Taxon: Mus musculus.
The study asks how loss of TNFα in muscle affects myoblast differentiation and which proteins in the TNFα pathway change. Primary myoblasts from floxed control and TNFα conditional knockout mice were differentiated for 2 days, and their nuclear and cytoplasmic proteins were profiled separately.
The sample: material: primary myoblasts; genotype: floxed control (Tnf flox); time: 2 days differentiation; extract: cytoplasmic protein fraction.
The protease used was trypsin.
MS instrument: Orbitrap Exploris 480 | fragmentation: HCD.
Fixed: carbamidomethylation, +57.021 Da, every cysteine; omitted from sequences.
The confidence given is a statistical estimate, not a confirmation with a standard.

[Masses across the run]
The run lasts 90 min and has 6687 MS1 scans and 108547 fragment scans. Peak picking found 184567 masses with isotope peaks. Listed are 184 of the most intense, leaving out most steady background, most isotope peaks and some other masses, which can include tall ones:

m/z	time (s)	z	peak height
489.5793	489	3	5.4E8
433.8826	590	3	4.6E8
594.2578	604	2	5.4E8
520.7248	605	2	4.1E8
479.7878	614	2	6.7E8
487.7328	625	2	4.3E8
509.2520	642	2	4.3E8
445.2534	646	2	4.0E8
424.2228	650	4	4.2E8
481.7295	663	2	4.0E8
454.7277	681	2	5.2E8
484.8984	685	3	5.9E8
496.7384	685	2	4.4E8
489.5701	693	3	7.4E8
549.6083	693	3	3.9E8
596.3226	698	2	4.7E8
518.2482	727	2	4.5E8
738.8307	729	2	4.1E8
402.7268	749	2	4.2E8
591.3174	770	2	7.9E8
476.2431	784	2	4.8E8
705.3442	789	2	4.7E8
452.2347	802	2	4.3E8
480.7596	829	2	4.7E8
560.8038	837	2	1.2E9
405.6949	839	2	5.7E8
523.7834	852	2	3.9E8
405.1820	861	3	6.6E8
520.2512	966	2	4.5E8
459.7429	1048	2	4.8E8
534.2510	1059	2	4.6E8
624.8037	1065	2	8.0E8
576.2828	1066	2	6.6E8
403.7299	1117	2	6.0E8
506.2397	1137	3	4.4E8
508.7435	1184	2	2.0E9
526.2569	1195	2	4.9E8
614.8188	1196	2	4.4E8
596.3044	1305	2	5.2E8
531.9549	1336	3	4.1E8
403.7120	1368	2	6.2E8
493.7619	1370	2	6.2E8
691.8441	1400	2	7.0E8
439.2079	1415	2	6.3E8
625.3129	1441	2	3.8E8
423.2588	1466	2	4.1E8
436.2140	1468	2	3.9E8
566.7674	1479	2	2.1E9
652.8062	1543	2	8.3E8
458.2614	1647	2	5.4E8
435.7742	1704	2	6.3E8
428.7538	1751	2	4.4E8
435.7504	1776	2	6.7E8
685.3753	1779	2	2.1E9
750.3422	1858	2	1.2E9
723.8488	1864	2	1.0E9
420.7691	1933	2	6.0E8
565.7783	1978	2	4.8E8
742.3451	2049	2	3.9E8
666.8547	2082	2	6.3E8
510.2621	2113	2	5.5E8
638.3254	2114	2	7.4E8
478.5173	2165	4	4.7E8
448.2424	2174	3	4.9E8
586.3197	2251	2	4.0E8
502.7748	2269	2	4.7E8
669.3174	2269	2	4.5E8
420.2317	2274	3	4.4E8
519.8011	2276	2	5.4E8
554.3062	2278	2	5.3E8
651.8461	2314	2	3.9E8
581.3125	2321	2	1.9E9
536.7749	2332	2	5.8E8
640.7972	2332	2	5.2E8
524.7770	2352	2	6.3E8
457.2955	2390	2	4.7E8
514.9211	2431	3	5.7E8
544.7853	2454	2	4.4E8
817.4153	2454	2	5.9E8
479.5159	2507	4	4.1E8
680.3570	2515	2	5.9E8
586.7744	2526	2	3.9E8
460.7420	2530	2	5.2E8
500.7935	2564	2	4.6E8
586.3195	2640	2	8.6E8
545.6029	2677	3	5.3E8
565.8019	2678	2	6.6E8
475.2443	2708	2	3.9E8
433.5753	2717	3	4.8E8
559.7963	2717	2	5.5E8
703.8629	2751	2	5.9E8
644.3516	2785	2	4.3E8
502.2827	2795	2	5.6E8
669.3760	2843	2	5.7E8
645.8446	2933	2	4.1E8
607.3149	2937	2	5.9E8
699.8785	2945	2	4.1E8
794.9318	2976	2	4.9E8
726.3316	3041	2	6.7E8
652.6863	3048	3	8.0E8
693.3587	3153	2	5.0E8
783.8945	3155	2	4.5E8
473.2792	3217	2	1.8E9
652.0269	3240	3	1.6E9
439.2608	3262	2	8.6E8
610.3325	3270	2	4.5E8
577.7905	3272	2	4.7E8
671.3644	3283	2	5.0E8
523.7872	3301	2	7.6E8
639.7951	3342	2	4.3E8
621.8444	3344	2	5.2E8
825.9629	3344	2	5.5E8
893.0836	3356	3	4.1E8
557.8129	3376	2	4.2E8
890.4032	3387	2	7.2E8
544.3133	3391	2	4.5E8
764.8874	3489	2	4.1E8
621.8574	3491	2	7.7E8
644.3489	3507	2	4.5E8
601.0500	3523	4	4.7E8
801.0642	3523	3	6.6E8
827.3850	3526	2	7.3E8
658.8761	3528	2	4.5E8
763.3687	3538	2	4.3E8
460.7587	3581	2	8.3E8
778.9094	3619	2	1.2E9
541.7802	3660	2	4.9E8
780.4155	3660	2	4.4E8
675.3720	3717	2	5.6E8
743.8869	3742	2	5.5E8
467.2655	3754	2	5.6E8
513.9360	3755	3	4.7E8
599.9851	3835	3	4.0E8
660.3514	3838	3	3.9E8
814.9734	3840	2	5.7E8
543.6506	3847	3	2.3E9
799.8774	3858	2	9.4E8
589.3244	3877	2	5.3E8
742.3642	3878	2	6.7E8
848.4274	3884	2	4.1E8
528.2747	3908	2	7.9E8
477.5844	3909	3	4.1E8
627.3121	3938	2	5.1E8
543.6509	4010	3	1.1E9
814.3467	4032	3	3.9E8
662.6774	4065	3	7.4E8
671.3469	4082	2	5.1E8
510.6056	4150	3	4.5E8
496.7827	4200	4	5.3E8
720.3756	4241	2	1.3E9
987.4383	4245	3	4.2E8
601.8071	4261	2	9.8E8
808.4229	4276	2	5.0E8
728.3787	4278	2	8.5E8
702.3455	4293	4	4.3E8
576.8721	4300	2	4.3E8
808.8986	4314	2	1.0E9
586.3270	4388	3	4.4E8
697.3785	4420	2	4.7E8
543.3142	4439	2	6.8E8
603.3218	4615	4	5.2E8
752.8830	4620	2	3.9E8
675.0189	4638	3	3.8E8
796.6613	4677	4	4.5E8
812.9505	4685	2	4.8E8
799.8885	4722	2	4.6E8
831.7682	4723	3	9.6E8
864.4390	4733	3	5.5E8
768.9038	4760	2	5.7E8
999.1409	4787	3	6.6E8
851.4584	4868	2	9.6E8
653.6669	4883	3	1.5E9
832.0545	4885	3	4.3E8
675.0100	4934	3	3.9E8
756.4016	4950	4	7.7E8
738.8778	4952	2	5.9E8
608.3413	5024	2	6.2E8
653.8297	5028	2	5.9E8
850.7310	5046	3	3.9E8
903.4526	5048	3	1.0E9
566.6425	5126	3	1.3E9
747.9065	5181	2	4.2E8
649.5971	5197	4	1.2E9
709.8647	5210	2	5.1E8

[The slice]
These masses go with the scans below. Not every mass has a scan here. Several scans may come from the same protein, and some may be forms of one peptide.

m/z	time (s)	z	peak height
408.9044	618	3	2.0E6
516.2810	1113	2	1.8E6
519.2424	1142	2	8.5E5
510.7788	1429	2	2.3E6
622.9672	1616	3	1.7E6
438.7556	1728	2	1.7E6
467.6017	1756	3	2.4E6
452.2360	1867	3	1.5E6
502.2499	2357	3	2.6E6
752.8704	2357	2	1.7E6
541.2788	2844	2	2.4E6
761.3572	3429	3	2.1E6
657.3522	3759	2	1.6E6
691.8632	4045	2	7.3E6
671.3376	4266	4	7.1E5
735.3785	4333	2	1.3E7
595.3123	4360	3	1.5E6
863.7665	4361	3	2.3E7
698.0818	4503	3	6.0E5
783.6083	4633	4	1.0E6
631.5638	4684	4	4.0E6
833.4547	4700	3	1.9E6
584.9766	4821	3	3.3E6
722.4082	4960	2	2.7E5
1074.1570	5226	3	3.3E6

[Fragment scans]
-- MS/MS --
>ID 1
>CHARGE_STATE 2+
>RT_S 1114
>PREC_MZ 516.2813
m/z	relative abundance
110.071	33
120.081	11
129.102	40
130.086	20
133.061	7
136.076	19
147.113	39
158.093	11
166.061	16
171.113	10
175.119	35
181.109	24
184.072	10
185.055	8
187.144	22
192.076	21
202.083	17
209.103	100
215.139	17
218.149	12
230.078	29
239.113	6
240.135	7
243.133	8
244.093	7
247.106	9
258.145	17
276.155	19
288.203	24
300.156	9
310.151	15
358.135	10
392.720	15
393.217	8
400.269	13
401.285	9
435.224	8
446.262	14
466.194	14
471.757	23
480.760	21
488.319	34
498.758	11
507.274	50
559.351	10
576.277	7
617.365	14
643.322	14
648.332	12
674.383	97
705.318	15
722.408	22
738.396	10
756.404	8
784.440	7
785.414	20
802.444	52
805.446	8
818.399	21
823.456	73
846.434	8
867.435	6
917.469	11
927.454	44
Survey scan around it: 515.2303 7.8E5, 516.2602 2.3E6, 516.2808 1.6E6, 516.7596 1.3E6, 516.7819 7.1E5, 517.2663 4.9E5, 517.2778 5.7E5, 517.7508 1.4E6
Annotated peaks: {"147.113": "y1", "276.155": "y2", "446.262": "y4", "559.351": "y5", "722.408": "y6", "823.456": "y7", "480.760": "y8++", "209.103": "b2", "310.151": "b3", "643.322": "b6", "756.404": "b7", "129.102": "y1-H2O", "130.086": "y1-NH3", "258.145": "y2-H2O", "805.446": "y7-H2O", "471.757": "y8-H2O++", "738.396": "b7-H2O", "867.435": "b8-H2O", "181.109": "a2", "507.274": "prec-H2O++", "171.113": "int LG", "215.139": "int IE-CO", "239.113": "int HT", "243.133": "int IE", "300.156": "int GIE", "435.224": "int TYLG", "110.071": "H immonium", "136.076": "Y immonium"}
First choice: AHTYLGIEK - 99%

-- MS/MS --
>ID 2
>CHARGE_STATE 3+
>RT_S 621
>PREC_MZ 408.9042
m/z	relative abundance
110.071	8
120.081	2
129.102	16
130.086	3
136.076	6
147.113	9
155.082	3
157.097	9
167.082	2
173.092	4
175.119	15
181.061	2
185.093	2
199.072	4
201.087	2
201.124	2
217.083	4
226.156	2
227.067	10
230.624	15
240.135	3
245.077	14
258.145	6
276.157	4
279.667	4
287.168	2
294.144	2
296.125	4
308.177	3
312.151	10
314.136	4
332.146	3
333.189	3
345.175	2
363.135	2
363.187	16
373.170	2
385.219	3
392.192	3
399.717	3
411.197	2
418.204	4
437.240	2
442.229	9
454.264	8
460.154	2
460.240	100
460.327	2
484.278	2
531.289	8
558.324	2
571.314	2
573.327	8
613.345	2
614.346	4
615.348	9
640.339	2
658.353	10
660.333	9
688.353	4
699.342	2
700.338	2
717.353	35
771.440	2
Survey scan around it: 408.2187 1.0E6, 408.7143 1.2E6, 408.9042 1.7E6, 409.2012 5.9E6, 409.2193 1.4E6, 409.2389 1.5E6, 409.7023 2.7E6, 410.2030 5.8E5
Annotated peaks: {"147.113": "y1", "385.219": "y3", "484.278": "y4", "571.314": "y5", "658.353": "y6", "771.440": "y7", "258.145": "b2", "454.264": "b4", "129.102": "y1-H2O", "130.086": "y1-NH3", "640.339": "y6-H2O", "240.135": "b2-H2O", "437.240": "b4-NH3", "531.289": "b10-NH3++", "110.071": "H immonium"}
First choice: KEPVISSVHTK - 99%
Probably mixed in: EDIPSEK (2+), giving b2 245.077, y2 276.157, y3 363.187, y4 460.240, y5 573.327, y6 688.353

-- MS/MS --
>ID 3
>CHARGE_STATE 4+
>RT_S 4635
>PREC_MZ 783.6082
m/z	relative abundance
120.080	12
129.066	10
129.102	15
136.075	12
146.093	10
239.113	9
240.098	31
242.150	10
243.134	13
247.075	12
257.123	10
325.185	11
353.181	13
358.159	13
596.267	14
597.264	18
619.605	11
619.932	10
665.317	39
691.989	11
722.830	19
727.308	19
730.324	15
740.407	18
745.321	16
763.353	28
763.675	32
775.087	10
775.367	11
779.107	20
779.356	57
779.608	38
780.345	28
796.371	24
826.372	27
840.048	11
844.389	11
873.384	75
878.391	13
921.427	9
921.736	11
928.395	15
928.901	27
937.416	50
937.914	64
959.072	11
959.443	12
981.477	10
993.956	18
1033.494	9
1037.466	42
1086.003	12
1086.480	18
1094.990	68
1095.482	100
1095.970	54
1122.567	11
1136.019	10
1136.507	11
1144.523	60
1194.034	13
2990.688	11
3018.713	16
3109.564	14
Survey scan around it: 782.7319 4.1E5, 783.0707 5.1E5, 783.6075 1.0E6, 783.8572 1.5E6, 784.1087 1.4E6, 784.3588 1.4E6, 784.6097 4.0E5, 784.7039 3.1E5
Annotated peaks: {"665.317": "y10++", "722.830": "y11++", "780.345": "y12++", "873.384": "y13++", "937.416": "y14++", "993.956": "y15++", "1037.466": "y16++", "691.989": "y16+++", "1094.990": "y17++", "730.324": "y17+++", "1144.523": "y18++", "763.353": "y18+++", "1194.034": "y19++", "796.371": "y19+++", "840.048": "y20+++", "878.391": "y21+++", "257.123": "b2", "745.321": "b6", "844.389": "b7", "928.395": "y14-H2O++", "928.901": "y14-NH3++", "1086.480": "y17-NH3++", "1136.019": "y18-NH3++", "239.113": "b2-H2O", "240.098": "b2-NH3", "353.181": "b3-NH3", "596.267": "b5-H2O", "727.308": "b6-H2O", "826.372": "b7-H2O", "779.107": "prec-H2O++++", "779.356": "prec-NH3++++", "242.150": "int QL", "243.134": "int LE", "247.075": "int DM", "358.159": "int LED", "779.608": "prec-NH3++++ M+1", "937.914": "y14++ M+1"}
First choice: QQLEDMVVDSLQWDDHREETEELMR - 99%

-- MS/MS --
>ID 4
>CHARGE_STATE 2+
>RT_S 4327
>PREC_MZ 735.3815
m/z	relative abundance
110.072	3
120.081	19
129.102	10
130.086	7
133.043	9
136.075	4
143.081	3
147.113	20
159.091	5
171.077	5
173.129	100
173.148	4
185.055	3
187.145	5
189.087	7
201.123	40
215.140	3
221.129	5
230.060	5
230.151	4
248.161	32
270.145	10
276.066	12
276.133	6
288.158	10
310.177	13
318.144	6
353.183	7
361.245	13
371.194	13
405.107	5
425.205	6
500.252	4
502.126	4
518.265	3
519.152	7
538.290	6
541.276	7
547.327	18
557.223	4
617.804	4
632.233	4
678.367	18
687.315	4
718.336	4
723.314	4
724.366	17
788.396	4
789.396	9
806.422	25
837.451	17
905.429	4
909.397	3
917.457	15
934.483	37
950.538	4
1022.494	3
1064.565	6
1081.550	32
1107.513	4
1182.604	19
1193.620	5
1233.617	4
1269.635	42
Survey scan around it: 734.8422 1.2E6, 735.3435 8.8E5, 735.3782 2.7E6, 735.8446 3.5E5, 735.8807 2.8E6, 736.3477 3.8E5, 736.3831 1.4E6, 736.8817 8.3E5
Annotated peaks: {"147.113": "y1", "248.161": "y2", "361.245": "y3", "547.327": "y4", "678.367": "y5", "806.422": "y6", "934.483": "y7", "1081.550": "y8", "541.276": "y8++", "1182.604": "y9", "1269.635": "y10", "201.123": "b2", "288.158": "b3", "129.102": "y1-H2O", "130.086": "y1-NH3", "230.151": "y2-H2O", "789.396": "y6-NH3", "917.457": "y7-NH3", "270.145": "b3-H2O", "371.194": "b4-H2O", "518.265": "b5-H2O", "905.429": "b8-H2O", "173.129": "a2", "171.077": "int ST-H2O", "187.145": "int IT-CO", "189.087": "int ST", "215.140": "int IT", "276.133": "int FQ", "120.081": "F immonium", "159.091": "W immonium"}
First choice: SLSTFQQMWITK - 99%

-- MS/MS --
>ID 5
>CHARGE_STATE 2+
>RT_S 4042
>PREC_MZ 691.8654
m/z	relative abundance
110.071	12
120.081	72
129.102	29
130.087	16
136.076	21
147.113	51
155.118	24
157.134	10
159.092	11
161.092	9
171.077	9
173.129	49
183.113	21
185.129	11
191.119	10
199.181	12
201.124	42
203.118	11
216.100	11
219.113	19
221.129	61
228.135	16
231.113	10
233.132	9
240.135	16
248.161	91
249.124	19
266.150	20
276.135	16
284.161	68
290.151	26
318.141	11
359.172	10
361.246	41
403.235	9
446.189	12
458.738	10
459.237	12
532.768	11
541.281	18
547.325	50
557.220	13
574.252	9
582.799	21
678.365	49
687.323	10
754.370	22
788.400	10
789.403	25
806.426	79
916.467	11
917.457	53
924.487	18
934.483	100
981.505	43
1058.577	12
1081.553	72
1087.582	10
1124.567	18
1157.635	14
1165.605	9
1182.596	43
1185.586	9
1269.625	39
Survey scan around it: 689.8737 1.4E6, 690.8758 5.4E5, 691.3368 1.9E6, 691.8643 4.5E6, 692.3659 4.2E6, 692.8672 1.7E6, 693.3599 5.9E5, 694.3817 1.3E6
Compared with scan 4, this peptide measures about 87.03 Da lighter. The peaks in common include that scan's y4, y5, y6, y7, y8, y8++, y9 and y10. Shifted by that mass: that scan's b3 to 201.124 (b2 here).
Annotated peaks: {"147.113": "y1", "248.161": "y2", "361.246": "y3", "547.325": "y4", "678.365": "y5", "806.426": "y6", "934.483": "y7", "1081.553": "y8", "541.281": "y8++", "1182.596": "y9", "1269.625": "y10", "201.124": "b2", "129.102": "y1-H2O", "130.087": "y1-NH3", "789.403": "y6-NH3", "916.467": "y7-H2O", "917.457": "y7-NH3", "458.738": "y7-H2O++", "532.768": "y8-NH3++", "582.799": "y9-H2O++", "183.113": "b2-H2O", "284.161": "b3-H2O", "173.129": "a2", "221.129": "int TF-CO", "231.113": "int TF-H2O", "249.124": "int TF", "276.135": "int FQ", "446.189": "int QMW", "120.081": "F immonium", "159.092": "W immonium"}
First choice: LSTFQQMWITK - 90%

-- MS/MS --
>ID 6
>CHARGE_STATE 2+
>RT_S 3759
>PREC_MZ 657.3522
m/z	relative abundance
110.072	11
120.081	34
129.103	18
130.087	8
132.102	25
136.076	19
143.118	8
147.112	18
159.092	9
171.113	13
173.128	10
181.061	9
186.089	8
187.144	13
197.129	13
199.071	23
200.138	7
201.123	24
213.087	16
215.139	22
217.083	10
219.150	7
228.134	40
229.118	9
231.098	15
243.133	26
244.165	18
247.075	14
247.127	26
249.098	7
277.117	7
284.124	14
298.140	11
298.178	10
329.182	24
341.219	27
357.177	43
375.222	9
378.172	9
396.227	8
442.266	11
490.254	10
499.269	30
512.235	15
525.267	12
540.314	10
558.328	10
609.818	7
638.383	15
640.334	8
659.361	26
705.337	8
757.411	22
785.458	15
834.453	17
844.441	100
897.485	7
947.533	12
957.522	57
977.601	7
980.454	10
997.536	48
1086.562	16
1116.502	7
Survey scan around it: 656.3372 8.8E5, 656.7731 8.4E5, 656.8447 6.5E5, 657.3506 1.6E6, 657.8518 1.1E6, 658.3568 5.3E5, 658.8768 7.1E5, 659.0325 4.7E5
Annotated peaks: {"147.112": "y1", "375.222": "y3", "490.254": "y4", "757.411": "y7", "844.441": "y8", "957.522": "y9", "1086.562": "y10", "228.134": "b3", "357.177": "b4", "129.103": "y1-H2O", "130.087": "y1-NH3", "640.334": "y6-H2O", "200.138": "a3", "329.182": "a4", "284.124": "int PAD", "512.235": "int PADLD"}
First choice: GGLEISVPADLDK - 99%
Probably mixed in: ESVPDFPLSPPK (2+), giving b2 217.083, y2 244.165, y3 341.219, y6 638.383, y7 785.458, y9 997.536

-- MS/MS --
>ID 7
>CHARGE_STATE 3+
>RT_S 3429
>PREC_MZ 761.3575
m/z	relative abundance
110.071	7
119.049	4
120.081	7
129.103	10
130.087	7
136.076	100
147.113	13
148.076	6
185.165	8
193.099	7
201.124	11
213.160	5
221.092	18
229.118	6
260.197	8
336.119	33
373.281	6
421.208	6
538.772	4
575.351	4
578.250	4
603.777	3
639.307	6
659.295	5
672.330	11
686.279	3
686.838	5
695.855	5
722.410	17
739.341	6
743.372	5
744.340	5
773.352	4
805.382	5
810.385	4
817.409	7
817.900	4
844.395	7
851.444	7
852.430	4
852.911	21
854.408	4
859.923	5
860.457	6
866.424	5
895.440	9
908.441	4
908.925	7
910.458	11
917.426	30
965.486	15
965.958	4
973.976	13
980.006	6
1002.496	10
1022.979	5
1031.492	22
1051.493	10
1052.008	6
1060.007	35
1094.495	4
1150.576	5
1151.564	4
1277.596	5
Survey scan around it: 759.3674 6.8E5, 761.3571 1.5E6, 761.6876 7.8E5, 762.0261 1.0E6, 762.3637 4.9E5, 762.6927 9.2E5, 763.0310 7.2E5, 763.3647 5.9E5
Annotated peaks: {"147.113": "y1", "260.197": "y2", "373.281": "y3", "575.351": "y5", "722.410": "y6", "851.444": "y7", "965.486": "y8", "1150.576": "y10", "739.341": "y13++", "817.409": "y14++", "852.911": "y15++", "917.426": "y16++", "973.976": "y17++", "1031.492": "y18++", "1060.007": "y19++", "221.092": "b2", "336.119": "b3", "578.250": "b5", "805.382": "b7", "659.295": "b12++", "129.103": "y1-H2O", "130.087": "y1-NH3", "538.772": "y9-NH3++", "844.395": "y15-NH3++", "908.441": "y16-H2O++", "908.925": "y16-NH3++", "1022.979": "y18-NH3++", "1051.493": "y19-NH3++", "193.099": "a2", "201.124": "int DL-CO", "229.118": "int DL", "120.081": "F immonium", "136.076": "Y immonium"}
First choice: YGDLEARPDDGQNEFSDIIK - 99%

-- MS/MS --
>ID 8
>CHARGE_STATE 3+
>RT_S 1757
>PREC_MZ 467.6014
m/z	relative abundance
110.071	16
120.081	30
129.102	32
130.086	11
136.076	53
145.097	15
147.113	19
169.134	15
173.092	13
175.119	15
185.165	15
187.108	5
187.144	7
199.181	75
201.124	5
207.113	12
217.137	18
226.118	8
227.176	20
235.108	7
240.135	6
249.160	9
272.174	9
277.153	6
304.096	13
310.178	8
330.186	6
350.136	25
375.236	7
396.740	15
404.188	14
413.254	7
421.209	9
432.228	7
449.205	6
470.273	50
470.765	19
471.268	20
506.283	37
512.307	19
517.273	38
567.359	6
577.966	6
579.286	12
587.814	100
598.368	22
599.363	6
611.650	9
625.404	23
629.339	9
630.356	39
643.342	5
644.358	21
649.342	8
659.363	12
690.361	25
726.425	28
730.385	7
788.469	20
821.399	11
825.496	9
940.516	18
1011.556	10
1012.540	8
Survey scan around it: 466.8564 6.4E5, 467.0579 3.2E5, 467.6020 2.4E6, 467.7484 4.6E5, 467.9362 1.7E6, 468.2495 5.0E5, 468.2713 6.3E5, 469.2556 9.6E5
Annotated peaks: {"175.119": "y1", "272.174": "y2", "470.273": "y4", "598.368": "y5", "726.425": "y6", "825.496": "y7", "413.254": "y7++", "940.516": "y8", "470.765": "y8++", "1011.556": "y9", "506.283": "y9++", "587.814": "y10++", "644.358": "y11++", "227.176": "b2", "199.181": "a2", "207.113": "int YA-CO", "235.108": "int YA", "249.160": "int LY-CO", "277.153": "int LY", "350.136": "int YAD", "449.205": "int YADV", "136.076": "Y immonium", "471.268": "y8++ M+1"}
First choice: LLYADVQKPTPR - 99%

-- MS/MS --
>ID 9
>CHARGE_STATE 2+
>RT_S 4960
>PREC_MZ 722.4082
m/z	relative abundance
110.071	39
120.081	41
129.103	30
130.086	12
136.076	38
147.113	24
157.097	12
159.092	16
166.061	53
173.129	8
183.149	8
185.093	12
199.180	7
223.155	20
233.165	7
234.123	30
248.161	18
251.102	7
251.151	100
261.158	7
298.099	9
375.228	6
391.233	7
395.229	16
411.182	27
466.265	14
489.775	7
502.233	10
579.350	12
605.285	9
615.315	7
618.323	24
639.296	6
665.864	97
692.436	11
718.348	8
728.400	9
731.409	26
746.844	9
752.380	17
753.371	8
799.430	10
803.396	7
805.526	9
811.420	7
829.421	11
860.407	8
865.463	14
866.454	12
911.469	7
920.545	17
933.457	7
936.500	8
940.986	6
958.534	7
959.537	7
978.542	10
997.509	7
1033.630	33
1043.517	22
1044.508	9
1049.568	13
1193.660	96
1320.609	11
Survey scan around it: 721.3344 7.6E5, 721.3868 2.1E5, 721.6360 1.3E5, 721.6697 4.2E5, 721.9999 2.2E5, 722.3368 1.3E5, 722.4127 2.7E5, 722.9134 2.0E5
Annotated peaks: {"147.113": "y1", "248.161": "y2", "395.229": "y3", "466.265": "y4", "579.350": "y5", "692.436": "y6", "805.526": "y7", "920.545": "y8", "1033.630": "y9", "1193.660": "y10", "665.864": "y11++", "251.151": "b2", "411.182": "b3", "639.296": "b5", "752.380": "b6", "865.463": "b7", "978.542": "b8", "489.775": "b8++", "129.103": "y1-H2O", "130.086": "y1-NH3", "223.155": "a2", "298.099": "int HC", "502.233": "int CLDI", "110.071": "H immonium", "120.081": "F immonium"}
First choice: IHCLDILLAFTK - 99%

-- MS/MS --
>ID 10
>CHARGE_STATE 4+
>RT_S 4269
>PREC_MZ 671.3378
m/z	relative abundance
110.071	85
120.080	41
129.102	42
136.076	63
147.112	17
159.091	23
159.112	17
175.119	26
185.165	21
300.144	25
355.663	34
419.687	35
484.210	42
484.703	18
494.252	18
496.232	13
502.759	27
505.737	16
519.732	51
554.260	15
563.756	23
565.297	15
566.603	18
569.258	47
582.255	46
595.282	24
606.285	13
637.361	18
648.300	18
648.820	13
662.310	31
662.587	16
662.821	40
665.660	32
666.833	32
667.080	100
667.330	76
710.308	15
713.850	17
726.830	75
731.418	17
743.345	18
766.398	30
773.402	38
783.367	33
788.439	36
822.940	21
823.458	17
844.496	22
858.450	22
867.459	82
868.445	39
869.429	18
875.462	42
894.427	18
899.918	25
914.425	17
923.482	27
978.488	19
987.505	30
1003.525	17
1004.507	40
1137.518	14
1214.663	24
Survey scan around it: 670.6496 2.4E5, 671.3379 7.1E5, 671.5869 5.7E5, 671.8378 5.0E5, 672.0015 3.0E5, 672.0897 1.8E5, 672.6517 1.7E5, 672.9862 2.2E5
Annotated peaks: {"175.119": "y1", "637.361": "y5", "766.398": "y6", "867.459": "y7", "1004.507": "y8", "502.759": "y8++", "773.402": "y12++", "822.940": "y13++", "858.450": "y14++", "582.255": "b4", "710.308": "b5", "355.663": "b5++", "419.687": "b6++", "484.210": "b7++", "519.732": "b8++", "1137.518": "b9", "569.258": "b9++", "662.310": "b10++", "726.830": "b11++", "783.367": "b12++", "987.505": "y8-NH3", "494.252": "y8-NH3++", "978.488": "y16-NH3++", "899.918": "b14-NH3++", "554.260": "a4", "666.833": "prec-H2O++++", "667.080": "prec-NH3++++", "110.071": "H immonium", "136.076": "Y immonium", "159.091": "W immonium", "667.330": "prec-NH3++++ M+1"}
First choice: RQCHQQEAVWELLHTEVSYIR - 99%

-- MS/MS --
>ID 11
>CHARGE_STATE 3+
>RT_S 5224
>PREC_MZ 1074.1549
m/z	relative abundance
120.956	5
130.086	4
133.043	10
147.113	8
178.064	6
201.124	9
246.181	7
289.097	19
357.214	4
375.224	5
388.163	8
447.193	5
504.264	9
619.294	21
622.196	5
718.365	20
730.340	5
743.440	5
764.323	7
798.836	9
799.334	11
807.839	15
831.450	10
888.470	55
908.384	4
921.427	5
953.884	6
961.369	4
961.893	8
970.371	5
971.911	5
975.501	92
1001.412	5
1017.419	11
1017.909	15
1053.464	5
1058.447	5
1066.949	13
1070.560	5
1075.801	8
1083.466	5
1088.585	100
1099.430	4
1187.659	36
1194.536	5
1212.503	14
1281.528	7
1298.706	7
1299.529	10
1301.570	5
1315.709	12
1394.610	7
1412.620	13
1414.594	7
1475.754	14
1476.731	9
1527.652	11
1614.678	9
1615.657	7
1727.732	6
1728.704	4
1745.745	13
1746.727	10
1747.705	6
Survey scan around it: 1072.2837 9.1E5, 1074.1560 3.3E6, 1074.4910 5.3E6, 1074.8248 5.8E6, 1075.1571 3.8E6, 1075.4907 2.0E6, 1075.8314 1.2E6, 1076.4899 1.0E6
Annotated peaks: {"147.113": "y1", "246.181": "y2", "375.224": "y3", "504.264": "y4", "619.294": "y5", "718.365": "y6", "831.450": "y7", "888.470": "y8", "975.501": "y9", "1088.585": "y10", "1187.659": "y11", "1315.709": "y12", "1475.754": "y13", "201.124": "b2", "447.193": "b4", "970.371": "b8", "1083.466": "b9", "1212.503": "b10", "1299.529": "b11", "1412.620": "b12", "1527.652": "b13", "764.323": "b13++", "1614.678": "b14", "807.839": "b14++", "1745.745": "b15", "1017.419": "b17++", "1066.949": "b18++", "1301.570": "b23++", "130.086": "y1-NH3", "357.214": "y3-H2O", "1070.560": "y10-H2O", "1298.706": "y12-NH3", "1281.528": "b11-H2O", "1394.610": "b12-H2O", "798.836": "b14-H2O++", "1727.732": "b15-H2O", "1058.447": "b18-NH3++", "1414.594": "b25-H2O++", "289.097": "int CQ", "388.163": "int CQV", "133.043": "C(cam) immonium", "799.334": "b14-H2O++ M+1"}
First choice: ISMDCPEHLESIDSMCQVLSGLVDEEVK - 99%

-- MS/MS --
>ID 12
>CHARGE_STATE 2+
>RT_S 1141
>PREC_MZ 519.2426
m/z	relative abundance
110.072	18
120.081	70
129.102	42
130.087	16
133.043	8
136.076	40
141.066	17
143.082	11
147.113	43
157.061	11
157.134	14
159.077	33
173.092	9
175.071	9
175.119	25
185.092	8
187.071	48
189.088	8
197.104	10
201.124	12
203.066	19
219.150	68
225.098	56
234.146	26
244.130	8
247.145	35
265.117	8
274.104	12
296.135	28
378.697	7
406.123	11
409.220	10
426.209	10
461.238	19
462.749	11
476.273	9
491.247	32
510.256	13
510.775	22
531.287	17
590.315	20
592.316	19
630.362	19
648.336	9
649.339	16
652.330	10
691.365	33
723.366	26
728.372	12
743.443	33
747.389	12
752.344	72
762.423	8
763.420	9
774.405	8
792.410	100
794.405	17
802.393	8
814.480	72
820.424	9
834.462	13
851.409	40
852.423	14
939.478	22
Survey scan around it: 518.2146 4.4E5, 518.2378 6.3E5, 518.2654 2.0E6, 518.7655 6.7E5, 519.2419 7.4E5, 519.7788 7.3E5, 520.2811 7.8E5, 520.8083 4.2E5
Annotated peaks: {"147.113": "y1", "234.146": "y2", "592.316": "y5", "752.344": "y6", "851.409": "y7", "426.209": "y7++", "187.071": "b2", "129.102": "y1-H2O", "130.087": "y1-NH3", "461.238": "y4-NH3", "159.077": "a2", "406.123": "int CNM", "133.043": "C(cam) immonium"}
First choice: GEVCNMISK - 99%
Probably mixed in: VFTTVGSAEK (2+), giving b2 247.145, y5 491.247, y6 590.315, y7 691.365, y8 792.410, y9 939.478

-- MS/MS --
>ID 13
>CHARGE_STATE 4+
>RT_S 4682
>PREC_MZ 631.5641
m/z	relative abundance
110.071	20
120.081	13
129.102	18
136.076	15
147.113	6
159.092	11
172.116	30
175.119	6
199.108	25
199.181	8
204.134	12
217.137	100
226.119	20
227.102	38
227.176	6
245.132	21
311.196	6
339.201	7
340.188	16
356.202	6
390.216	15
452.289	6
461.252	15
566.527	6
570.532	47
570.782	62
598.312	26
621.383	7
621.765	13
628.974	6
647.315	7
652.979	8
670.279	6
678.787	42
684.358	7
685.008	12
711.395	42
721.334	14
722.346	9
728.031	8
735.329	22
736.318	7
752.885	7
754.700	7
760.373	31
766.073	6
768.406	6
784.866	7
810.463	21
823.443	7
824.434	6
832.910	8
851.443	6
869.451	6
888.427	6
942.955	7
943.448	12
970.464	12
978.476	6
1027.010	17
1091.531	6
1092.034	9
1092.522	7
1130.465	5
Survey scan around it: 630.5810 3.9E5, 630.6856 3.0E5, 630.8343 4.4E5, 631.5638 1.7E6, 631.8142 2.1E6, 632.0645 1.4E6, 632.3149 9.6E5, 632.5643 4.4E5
Annotated peaks: {"147.113": "y1", "204.134": "y2", "390.216": "y3", "461.252": "y4", "598.312": "y5", "711.395": "y6", "356.202": "y6++", "810.463": "y7", "684.358": "y13++", "752.885": "y14++", "832.910": "y15++", "970.464": "y17++", "647.315": "y17+++", "1027.010": "y18++", "685.008": "y18+++", "1091.531": "y19++", "728.031": "y19+++", "760.373": "y20+++", "570.532": "y20++++", "245.132": "b2", "129.102": "y1-H2O", "888.427": "y16-NH3++", "217.137": "a2", "199.108": "int PE-CO", "227.102": "int PE", "340.188": "int LPE", "110.071": "H immonium", "120.081": "F immonium", "159.092": "W immonium", "570.782": "y20++++ M+1", "1092.034": "y19++ M+1"}
First choice: MLPELFQCHGSADNLVLHAWGK - 99%

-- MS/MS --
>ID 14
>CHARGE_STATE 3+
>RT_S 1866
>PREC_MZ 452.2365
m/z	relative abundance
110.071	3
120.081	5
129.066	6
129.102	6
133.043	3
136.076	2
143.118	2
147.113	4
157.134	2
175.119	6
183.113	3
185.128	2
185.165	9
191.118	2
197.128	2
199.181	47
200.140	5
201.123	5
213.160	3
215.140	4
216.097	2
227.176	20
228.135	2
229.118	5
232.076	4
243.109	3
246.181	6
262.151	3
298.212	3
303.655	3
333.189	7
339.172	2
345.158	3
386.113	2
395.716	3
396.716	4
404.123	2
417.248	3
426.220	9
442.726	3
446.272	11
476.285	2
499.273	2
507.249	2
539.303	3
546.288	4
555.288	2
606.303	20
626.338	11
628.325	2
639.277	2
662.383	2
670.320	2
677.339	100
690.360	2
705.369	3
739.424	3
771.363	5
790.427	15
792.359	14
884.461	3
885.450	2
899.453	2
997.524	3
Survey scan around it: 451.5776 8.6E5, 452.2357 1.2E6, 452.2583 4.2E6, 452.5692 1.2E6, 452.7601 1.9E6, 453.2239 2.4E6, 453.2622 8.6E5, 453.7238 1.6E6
Annotated peaks: {"175.119": "y1", "426.220": "y4", "539.303": "y5", "626.338": "y6", "739.424": "y7", "899.453": "y8", "507.249": "y9++", "213.160": "b2", "185.165": "a2", "110.071": "H immonium", "133.043": "C(cam) immonium"}
First choice: VLENCLSLGGHR - 90%

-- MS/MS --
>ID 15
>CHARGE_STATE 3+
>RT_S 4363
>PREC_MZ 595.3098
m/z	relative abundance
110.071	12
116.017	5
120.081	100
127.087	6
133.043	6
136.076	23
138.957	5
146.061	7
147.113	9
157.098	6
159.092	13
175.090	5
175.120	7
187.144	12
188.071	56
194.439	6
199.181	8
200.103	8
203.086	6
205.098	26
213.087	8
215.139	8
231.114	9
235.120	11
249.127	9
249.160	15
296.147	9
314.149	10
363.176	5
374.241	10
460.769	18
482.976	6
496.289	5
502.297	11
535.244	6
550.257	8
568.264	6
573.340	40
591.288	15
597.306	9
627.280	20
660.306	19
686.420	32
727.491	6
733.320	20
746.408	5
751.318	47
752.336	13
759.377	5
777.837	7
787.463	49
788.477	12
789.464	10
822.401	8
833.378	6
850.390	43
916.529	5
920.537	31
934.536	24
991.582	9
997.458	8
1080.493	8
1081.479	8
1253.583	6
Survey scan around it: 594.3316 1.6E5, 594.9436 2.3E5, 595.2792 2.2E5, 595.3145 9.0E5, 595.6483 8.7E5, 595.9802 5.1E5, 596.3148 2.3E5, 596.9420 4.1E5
Annotated peaks: {"147.113": "y1", "374.241": "y3", "502.297": "y4", "573.340": "y5", "686.420": "y6", "787.463": "y7", "934.536": "y8", "235.120": "b2", "363.176": "b3", "591.288": "b5", "296.147": "b5++", "751.318": "b6", "850.390": "b7", "997.458": "b8", "916.529": "y8-H2O", "1080.493": "b9-H2O", "1081.479": "b9-NH3", "187.144": "int TL-CO", "200.103": "int AQ", "215.139": "int TL", "314.149": "int AQN", "110.071": "H immonium", "120.081": "F immonium", "133.043": "C(cam) immonium"}
First choice: HPQLDCVFTLAQNLK - 99%

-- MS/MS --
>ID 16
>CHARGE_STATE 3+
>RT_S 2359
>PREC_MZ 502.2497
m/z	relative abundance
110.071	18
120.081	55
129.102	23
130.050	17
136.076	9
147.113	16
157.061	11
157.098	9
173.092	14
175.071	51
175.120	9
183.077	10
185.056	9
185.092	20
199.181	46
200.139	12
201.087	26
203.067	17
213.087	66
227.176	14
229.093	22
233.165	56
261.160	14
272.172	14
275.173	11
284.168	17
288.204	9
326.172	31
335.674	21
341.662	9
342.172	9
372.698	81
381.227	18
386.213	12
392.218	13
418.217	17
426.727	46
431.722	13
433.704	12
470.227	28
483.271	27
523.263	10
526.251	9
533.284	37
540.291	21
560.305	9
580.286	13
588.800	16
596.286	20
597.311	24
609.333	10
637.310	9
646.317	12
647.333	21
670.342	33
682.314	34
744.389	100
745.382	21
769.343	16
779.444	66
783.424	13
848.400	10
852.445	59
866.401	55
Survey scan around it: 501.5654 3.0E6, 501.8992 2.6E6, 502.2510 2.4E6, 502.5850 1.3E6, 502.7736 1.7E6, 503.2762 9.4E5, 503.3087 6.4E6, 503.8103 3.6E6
Annotated peaks: {"147.113": "y1", "284.168": "y2", "682.314": "y6", "341.662": "y6++", "769.343": "y7", "866.401": "y8", "433.704": "y8++", "596.286": "y11++", "201.087": "b2", "526.251": "b5", "129.102": "y1-H2O", "848.400": "y8-H2O", "183.077": "b2-H2O", "173.092": "a2", "110.071": "H immonium"}
First choice: EALPDLPSPDADHK - 99%

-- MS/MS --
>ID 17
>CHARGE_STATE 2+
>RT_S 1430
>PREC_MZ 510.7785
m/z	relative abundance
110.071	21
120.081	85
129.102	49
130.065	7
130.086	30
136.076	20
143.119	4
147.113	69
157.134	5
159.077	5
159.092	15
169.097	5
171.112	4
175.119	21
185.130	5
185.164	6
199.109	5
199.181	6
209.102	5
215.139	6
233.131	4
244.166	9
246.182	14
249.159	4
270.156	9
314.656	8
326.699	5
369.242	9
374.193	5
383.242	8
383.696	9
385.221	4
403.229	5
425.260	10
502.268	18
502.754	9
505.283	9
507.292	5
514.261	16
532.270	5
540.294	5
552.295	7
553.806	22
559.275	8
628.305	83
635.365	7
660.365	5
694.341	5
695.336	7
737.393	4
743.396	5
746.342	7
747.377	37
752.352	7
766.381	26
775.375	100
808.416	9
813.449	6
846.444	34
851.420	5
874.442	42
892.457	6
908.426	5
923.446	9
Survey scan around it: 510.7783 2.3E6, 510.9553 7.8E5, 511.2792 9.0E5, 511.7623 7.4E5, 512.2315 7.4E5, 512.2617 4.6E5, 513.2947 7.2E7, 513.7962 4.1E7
Annotated peaks: {"147.113": "y1", "246.182": "y2", "507.292": "y4", "385.221": "b3", "514.261": "b4", "628.305": "b5", "314.656": "b5++", "775.375": "b6", "874.442": "b7", "129.102": "y1-H2O", "130.086": "y1-NH3", "846.444": "y7-H2O", "747.377": "a6", "502.268": "prec-NH3++", "120.081": "F immonium"}
First choice: RDLENFVK - 99%

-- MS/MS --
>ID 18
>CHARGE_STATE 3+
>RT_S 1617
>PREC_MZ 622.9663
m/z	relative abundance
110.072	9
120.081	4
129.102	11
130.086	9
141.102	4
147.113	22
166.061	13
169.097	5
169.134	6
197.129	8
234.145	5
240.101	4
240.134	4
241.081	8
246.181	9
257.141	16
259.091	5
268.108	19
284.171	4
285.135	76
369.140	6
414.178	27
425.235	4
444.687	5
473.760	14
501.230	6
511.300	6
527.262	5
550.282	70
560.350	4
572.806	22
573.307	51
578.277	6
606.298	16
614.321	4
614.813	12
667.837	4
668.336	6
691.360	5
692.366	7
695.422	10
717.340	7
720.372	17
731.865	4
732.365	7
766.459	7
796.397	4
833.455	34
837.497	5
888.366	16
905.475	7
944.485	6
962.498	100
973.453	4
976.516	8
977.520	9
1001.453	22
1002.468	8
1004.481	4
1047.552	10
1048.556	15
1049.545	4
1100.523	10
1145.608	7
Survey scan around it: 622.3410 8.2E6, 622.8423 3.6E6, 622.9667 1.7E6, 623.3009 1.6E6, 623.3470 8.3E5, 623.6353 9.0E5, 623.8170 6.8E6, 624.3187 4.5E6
Annotated peaks: {"147.113": "y1", "284.171": "y2", "511.300": "y4", "695.422": "y6", "766.459": "y7", "837.497": "y8", "259.091": "b2", "129.102": "y1-H2O", "130.086": "y1-NH3", "667.837": "y12-H2O++", "668.336": "y12-NH3++", "731.865": "y13-H2O++", "732.365": "y13-NH3++", "796.397": "y14-NH3++", "241.081": "b2-H2O", "369.140": "b3-H2O", "110.072": "H immonium"}
First choice: EEQQQEEEAAALVQHK - 90%

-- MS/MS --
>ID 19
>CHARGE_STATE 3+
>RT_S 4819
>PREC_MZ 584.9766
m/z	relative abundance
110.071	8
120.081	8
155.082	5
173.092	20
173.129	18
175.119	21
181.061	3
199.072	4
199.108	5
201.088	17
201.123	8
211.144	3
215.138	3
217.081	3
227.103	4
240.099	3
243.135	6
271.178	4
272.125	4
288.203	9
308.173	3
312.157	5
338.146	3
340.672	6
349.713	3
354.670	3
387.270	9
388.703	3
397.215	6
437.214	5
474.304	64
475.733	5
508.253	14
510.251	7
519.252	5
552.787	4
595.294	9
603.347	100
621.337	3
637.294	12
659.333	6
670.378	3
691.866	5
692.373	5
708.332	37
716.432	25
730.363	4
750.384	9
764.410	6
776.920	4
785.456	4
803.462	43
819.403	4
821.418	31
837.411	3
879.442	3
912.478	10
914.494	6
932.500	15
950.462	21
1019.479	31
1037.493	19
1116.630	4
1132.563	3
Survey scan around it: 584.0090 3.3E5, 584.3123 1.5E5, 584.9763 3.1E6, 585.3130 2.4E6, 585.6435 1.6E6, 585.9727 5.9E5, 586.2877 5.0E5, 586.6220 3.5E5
Annotated peaks: {"175.119": "y1", "288.203": "y2", "387.270": "y3", "474.304": "y4", "603.347": "y5", "716.432": "y6", "803.462": "y7", "932.500": "y8", "1116.630": "y10", "691.866": "y12++", "776.920": "y14++", "201.088": "b2", "272.125": "b3", "508.253": "b5", "637.294": "b6", "708.332": "b7", "354.670": "b7++", "821.418": "b8", "950.462": "b9", "475.733": "b9++", "1037.493": "b10", "519.252": "b10++", "271.178": "y2-NH3", "349.713": "y6-H2O++", "785.456": "y7-H2O", "914.494": "y8-H2O", "1019.479": "b10-H2O", "1132.563": "b11-H2O", "173.092": "a2", "173.129": "int SL-CO", "199.072": "int ES-H2O", "201.123": "int SL", "215.138": "int LE-CO", "217.081": "int ES", "243.135": "int LE", "308.173": "int AVH", "338.146": "int HEA", "437.214": "int EAVH", "110.071": "H immonium", "692.373": "y12++ M+1"}
First choice: AEAVHEALESLESVLR - 99%

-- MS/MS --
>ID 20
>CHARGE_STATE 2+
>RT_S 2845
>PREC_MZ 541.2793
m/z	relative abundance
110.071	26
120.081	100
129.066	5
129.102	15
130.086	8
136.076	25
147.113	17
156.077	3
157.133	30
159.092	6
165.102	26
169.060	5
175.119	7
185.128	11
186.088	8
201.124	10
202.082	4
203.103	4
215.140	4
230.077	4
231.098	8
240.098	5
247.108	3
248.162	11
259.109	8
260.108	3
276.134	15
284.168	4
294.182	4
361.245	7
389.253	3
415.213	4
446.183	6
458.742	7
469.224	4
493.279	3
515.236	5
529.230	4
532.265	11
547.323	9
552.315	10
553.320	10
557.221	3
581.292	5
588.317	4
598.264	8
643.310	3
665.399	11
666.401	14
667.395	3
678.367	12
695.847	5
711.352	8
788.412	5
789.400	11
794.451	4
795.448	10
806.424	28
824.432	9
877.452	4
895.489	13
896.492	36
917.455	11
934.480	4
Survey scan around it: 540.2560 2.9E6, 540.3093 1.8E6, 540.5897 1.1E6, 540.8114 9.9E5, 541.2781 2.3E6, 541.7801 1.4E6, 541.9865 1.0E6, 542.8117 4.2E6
Compared with scan 5, this peptide measures about 301.17 Da lighter. Shared peaks include scan 5's y1, y2, y3, y4, y5, y6 and y7.
Annotated peaks: {"147.113": "y1", "248.162": "y2", "361.245": "y3", "547.323": "y4", "678.367": "y5", "806.424": "y6", "934.480": "y7", "276.134": "b2", "129.102": "y1-H2O", "130.086": "y1-NH3", "788.412": "y6-H2O", "789.400": "y6-NH3", "917.455": "y7-NH3", "458.742": "y7-H2O++", "259.109": "b2-NH3", "215.140": "int IT", "260.108": "int QM", "446.183": "int QMW", "120.081": "F immonium", "159.092": "W immonium"}
First choice: FQQMWITK - 99%

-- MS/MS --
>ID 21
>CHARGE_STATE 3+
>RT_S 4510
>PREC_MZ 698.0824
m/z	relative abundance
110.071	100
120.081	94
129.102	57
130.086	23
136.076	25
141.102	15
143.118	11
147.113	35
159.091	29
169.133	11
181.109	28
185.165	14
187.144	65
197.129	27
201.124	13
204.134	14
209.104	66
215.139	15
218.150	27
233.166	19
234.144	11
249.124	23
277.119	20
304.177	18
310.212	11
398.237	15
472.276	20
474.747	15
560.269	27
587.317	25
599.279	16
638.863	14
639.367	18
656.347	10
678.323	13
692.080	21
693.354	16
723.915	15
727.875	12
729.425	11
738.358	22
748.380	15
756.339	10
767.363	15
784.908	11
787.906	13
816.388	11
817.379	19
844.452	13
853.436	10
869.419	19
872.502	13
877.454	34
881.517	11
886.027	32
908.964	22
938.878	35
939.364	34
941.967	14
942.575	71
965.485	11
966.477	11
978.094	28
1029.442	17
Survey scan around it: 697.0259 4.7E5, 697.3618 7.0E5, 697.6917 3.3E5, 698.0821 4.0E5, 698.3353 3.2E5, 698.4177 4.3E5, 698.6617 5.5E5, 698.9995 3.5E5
Annotated peaks: {"147.113": "y1", "218.150": "y2", "729.425": "y14++", "886.027": "y17++", "942.575": "y18++", "978.094": "y19++", "209.104": "b2", "723.915": "b14++", "129.102": "y1-H2O", "130.086": "y1-NH3", "201.124": "y2-NH3", "304.177": "b3-H2O", "872.502": "b17-H2O++", "181.109": "a2", "692.080": "prec-H2O+++", "187.144": "int IT-CO", "197.129": "int IT-H2O", "215.139": "int IT", "110.071": "H immonium", "120.081": "F immonium"}
First choice: HALSLIATARPPAFITTIAK - 90%

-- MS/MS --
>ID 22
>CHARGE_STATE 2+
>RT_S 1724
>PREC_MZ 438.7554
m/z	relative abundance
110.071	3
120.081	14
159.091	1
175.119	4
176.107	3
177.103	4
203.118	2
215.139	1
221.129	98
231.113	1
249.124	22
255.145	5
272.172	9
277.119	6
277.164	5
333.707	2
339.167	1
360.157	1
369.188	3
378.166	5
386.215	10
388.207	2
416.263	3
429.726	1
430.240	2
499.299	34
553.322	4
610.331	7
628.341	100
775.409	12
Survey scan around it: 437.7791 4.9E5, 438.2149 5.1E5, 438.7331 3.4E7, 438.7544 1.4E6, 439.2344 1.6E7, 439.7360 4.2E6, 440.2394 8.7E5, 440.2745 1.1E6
Annotated peaks: {"175.119": "y1", "416.263": "y3", "553.322": "y4", "277.164": "y4++", "333.707": "y5++", "430.240": "prec-NH3++", "110.071": "H immonium"}
First choice: [Gln->pyro-Glu]-QVLHQLR - 90%
Probably mixed in: TFEINPR (2+), giving b2 249.124, y2 272.172, b3 378.166, y3 386.215, y4 499.299, y5 628.341, y6 775.409

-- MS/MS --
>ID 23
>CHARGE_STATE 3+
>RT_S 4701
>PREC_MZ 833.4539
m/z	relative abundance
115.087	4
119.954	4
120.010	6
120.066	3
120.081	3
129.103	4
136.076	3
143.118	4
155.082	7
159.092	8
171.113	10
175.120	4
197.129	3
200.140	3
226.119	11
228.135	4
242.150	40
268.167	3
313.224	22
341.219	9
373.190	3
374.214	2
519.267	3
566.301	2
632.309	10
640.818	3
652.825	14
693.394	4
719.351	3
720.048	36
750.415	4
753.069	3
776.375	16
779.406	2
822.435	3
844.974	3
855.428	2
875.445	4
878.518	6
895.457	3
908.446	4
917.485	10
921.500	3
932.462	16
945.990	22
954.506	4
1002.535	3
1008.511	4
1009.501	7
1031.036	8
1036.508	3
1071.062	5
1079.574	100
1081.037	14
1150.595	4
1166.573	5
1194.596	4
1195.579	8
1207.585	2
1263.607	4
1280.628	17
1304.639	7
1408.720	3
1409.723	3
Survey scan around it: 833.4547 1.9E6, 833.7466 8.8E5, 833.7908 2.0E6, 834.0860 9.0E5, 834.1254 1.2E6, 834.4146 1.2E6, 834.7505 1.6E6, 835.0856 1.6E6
Annotated peaks: {"175.120": "y1", "374.214": "y3", "779.406": "y6", "908.446": "y7", "1036.508": "y8", "1280.628": "y10", "640.818": "y10++", "1408.720": "y11", "917.485": "y15++", "945.990": "y16++", "1002.535": "y17++", "1031.036": "y18++", "1079.574": "y19++", "753.069": "y20+++", "171.113": "b2", "242.150": "b3", "341.219": "b4", "1263.607": "y10-NH3", "632.309": "y10-NH3++", "1071.062": "y19-NH3++", "143.118": "a2", "313.224": "a4", "155.082": "int PG", "197.129": "int VP", "228.135": "int GAV", "268.167": "int AVP", "373.190": "int PFQ", "120.081": "F immonium", "136.076": "Y immonium", "1409.723": "y11 M+1"}
First choice: IGAVPGIGPSLQKPFQEYLEAQR - 99%

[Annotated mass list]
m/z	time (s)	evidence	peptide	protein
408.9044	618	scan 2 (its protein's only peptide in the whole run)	KEPVISSVHTK	P2rx7 (rests on one peptide)
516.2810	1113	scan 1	AHTYLGIEK	Utrn
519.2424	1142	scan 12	GEVCNMISK	Zw10
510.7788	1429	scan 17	RDLENFVK	Utrn
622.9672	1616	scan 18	EEQQQEEEAAALVQHK	Wdr91
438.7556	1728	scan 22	[Gln->pyro-Glu]-QVLHQLR	Zw10 (or a close relative)
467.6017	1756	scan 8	LLYADVQKPTPR	Scn7a
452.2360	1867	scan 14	VLENCLSLGGHR	Wdr91
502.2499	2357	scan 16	EALPDLPSPDADHK	Zw10
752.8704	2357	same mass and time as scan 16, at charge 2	EALPDLPSPDADHK	Zw10
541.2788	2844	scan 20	FQQMWITK	Acta1
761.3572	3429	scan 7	YGDLEARPDDGQNEFSDIIK	Utrn
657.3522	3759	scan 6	GGLEISVPADLDK	Utrn
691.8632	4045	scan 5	LSTFQQMWITK	Acta1
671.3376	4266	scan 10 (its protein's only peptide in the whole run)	RQCHQQEAVWELLHTEVSYIR	Plekhg5 (rests on one peptide)
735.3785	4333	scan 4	SLSTFQQMWITK	Acta1
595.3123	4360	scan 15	HPQLDCVFTLAQNLK	Utrn
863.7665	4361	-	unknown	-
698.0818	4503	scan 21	HALSLIATARPPAFITTIAK	Wdr7
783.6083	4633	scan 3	QQLEDMVVDSLQWDDHREETEELMR	Utrn
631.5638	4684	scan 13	MLPELFQCHGSADNLVLHAWGK	Lyplal1
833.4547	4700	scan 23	IGAVPGIGPSLQKPFQEYLEAQR	Vmp1
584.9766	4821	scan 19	AEAVHEALESLESVLR	Utrn
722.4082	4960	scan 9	IHCLDILLAFTK	Scn7a
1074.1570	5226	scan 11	ISMDCPEHLESIDSMCQVLSGLVDEEVK	a variant or close relative of Lyplal1

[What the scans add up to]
- Scans 1, 3, 6, 7, 15, 17 and 19: 7 peptides of Utrophin (Utrn, E9Q6R7). These scans cover residues 4-23, 218-226, 1266-1281, 2219-2231, 2278-2292, 2327-2351 and 2448-2455 of its 3430 residues.
- Scans 4, 5 and 20: 3 peptides of Actin, alpha skeletal muscle (Acta1, P68134). These scans cover residues 350-361 of its 377 residues.
- Scans 8 and 9: 2 peptides of Sodium channel protein type 7 subunit alpha (Scn7a, B1AYL1). These scans cover residues 1224-1235 and 1572-1583 of its 1681 residues.
- Scans 11 and 13: 2 peptides of Lysophospholipase-like protein 1 (Lyplal1, Q3UFF7) or of its close relatives.
- Scans 12, 16 and 22: 3 peptides of Centromere/kinetochore protein zw10 homolog (Zw10, O54692). These scans cover residues 36-44, 431-444 and 628-634 of its 779 residues. 1 of the peptides could also come from a close relative.
- Scans 14 and 18: 2 peptides of WD repeat-containing protein 91 (Wdr91, Q7TMQ7). These scans cover residues 212-227 and 701-712 of its 748 residues.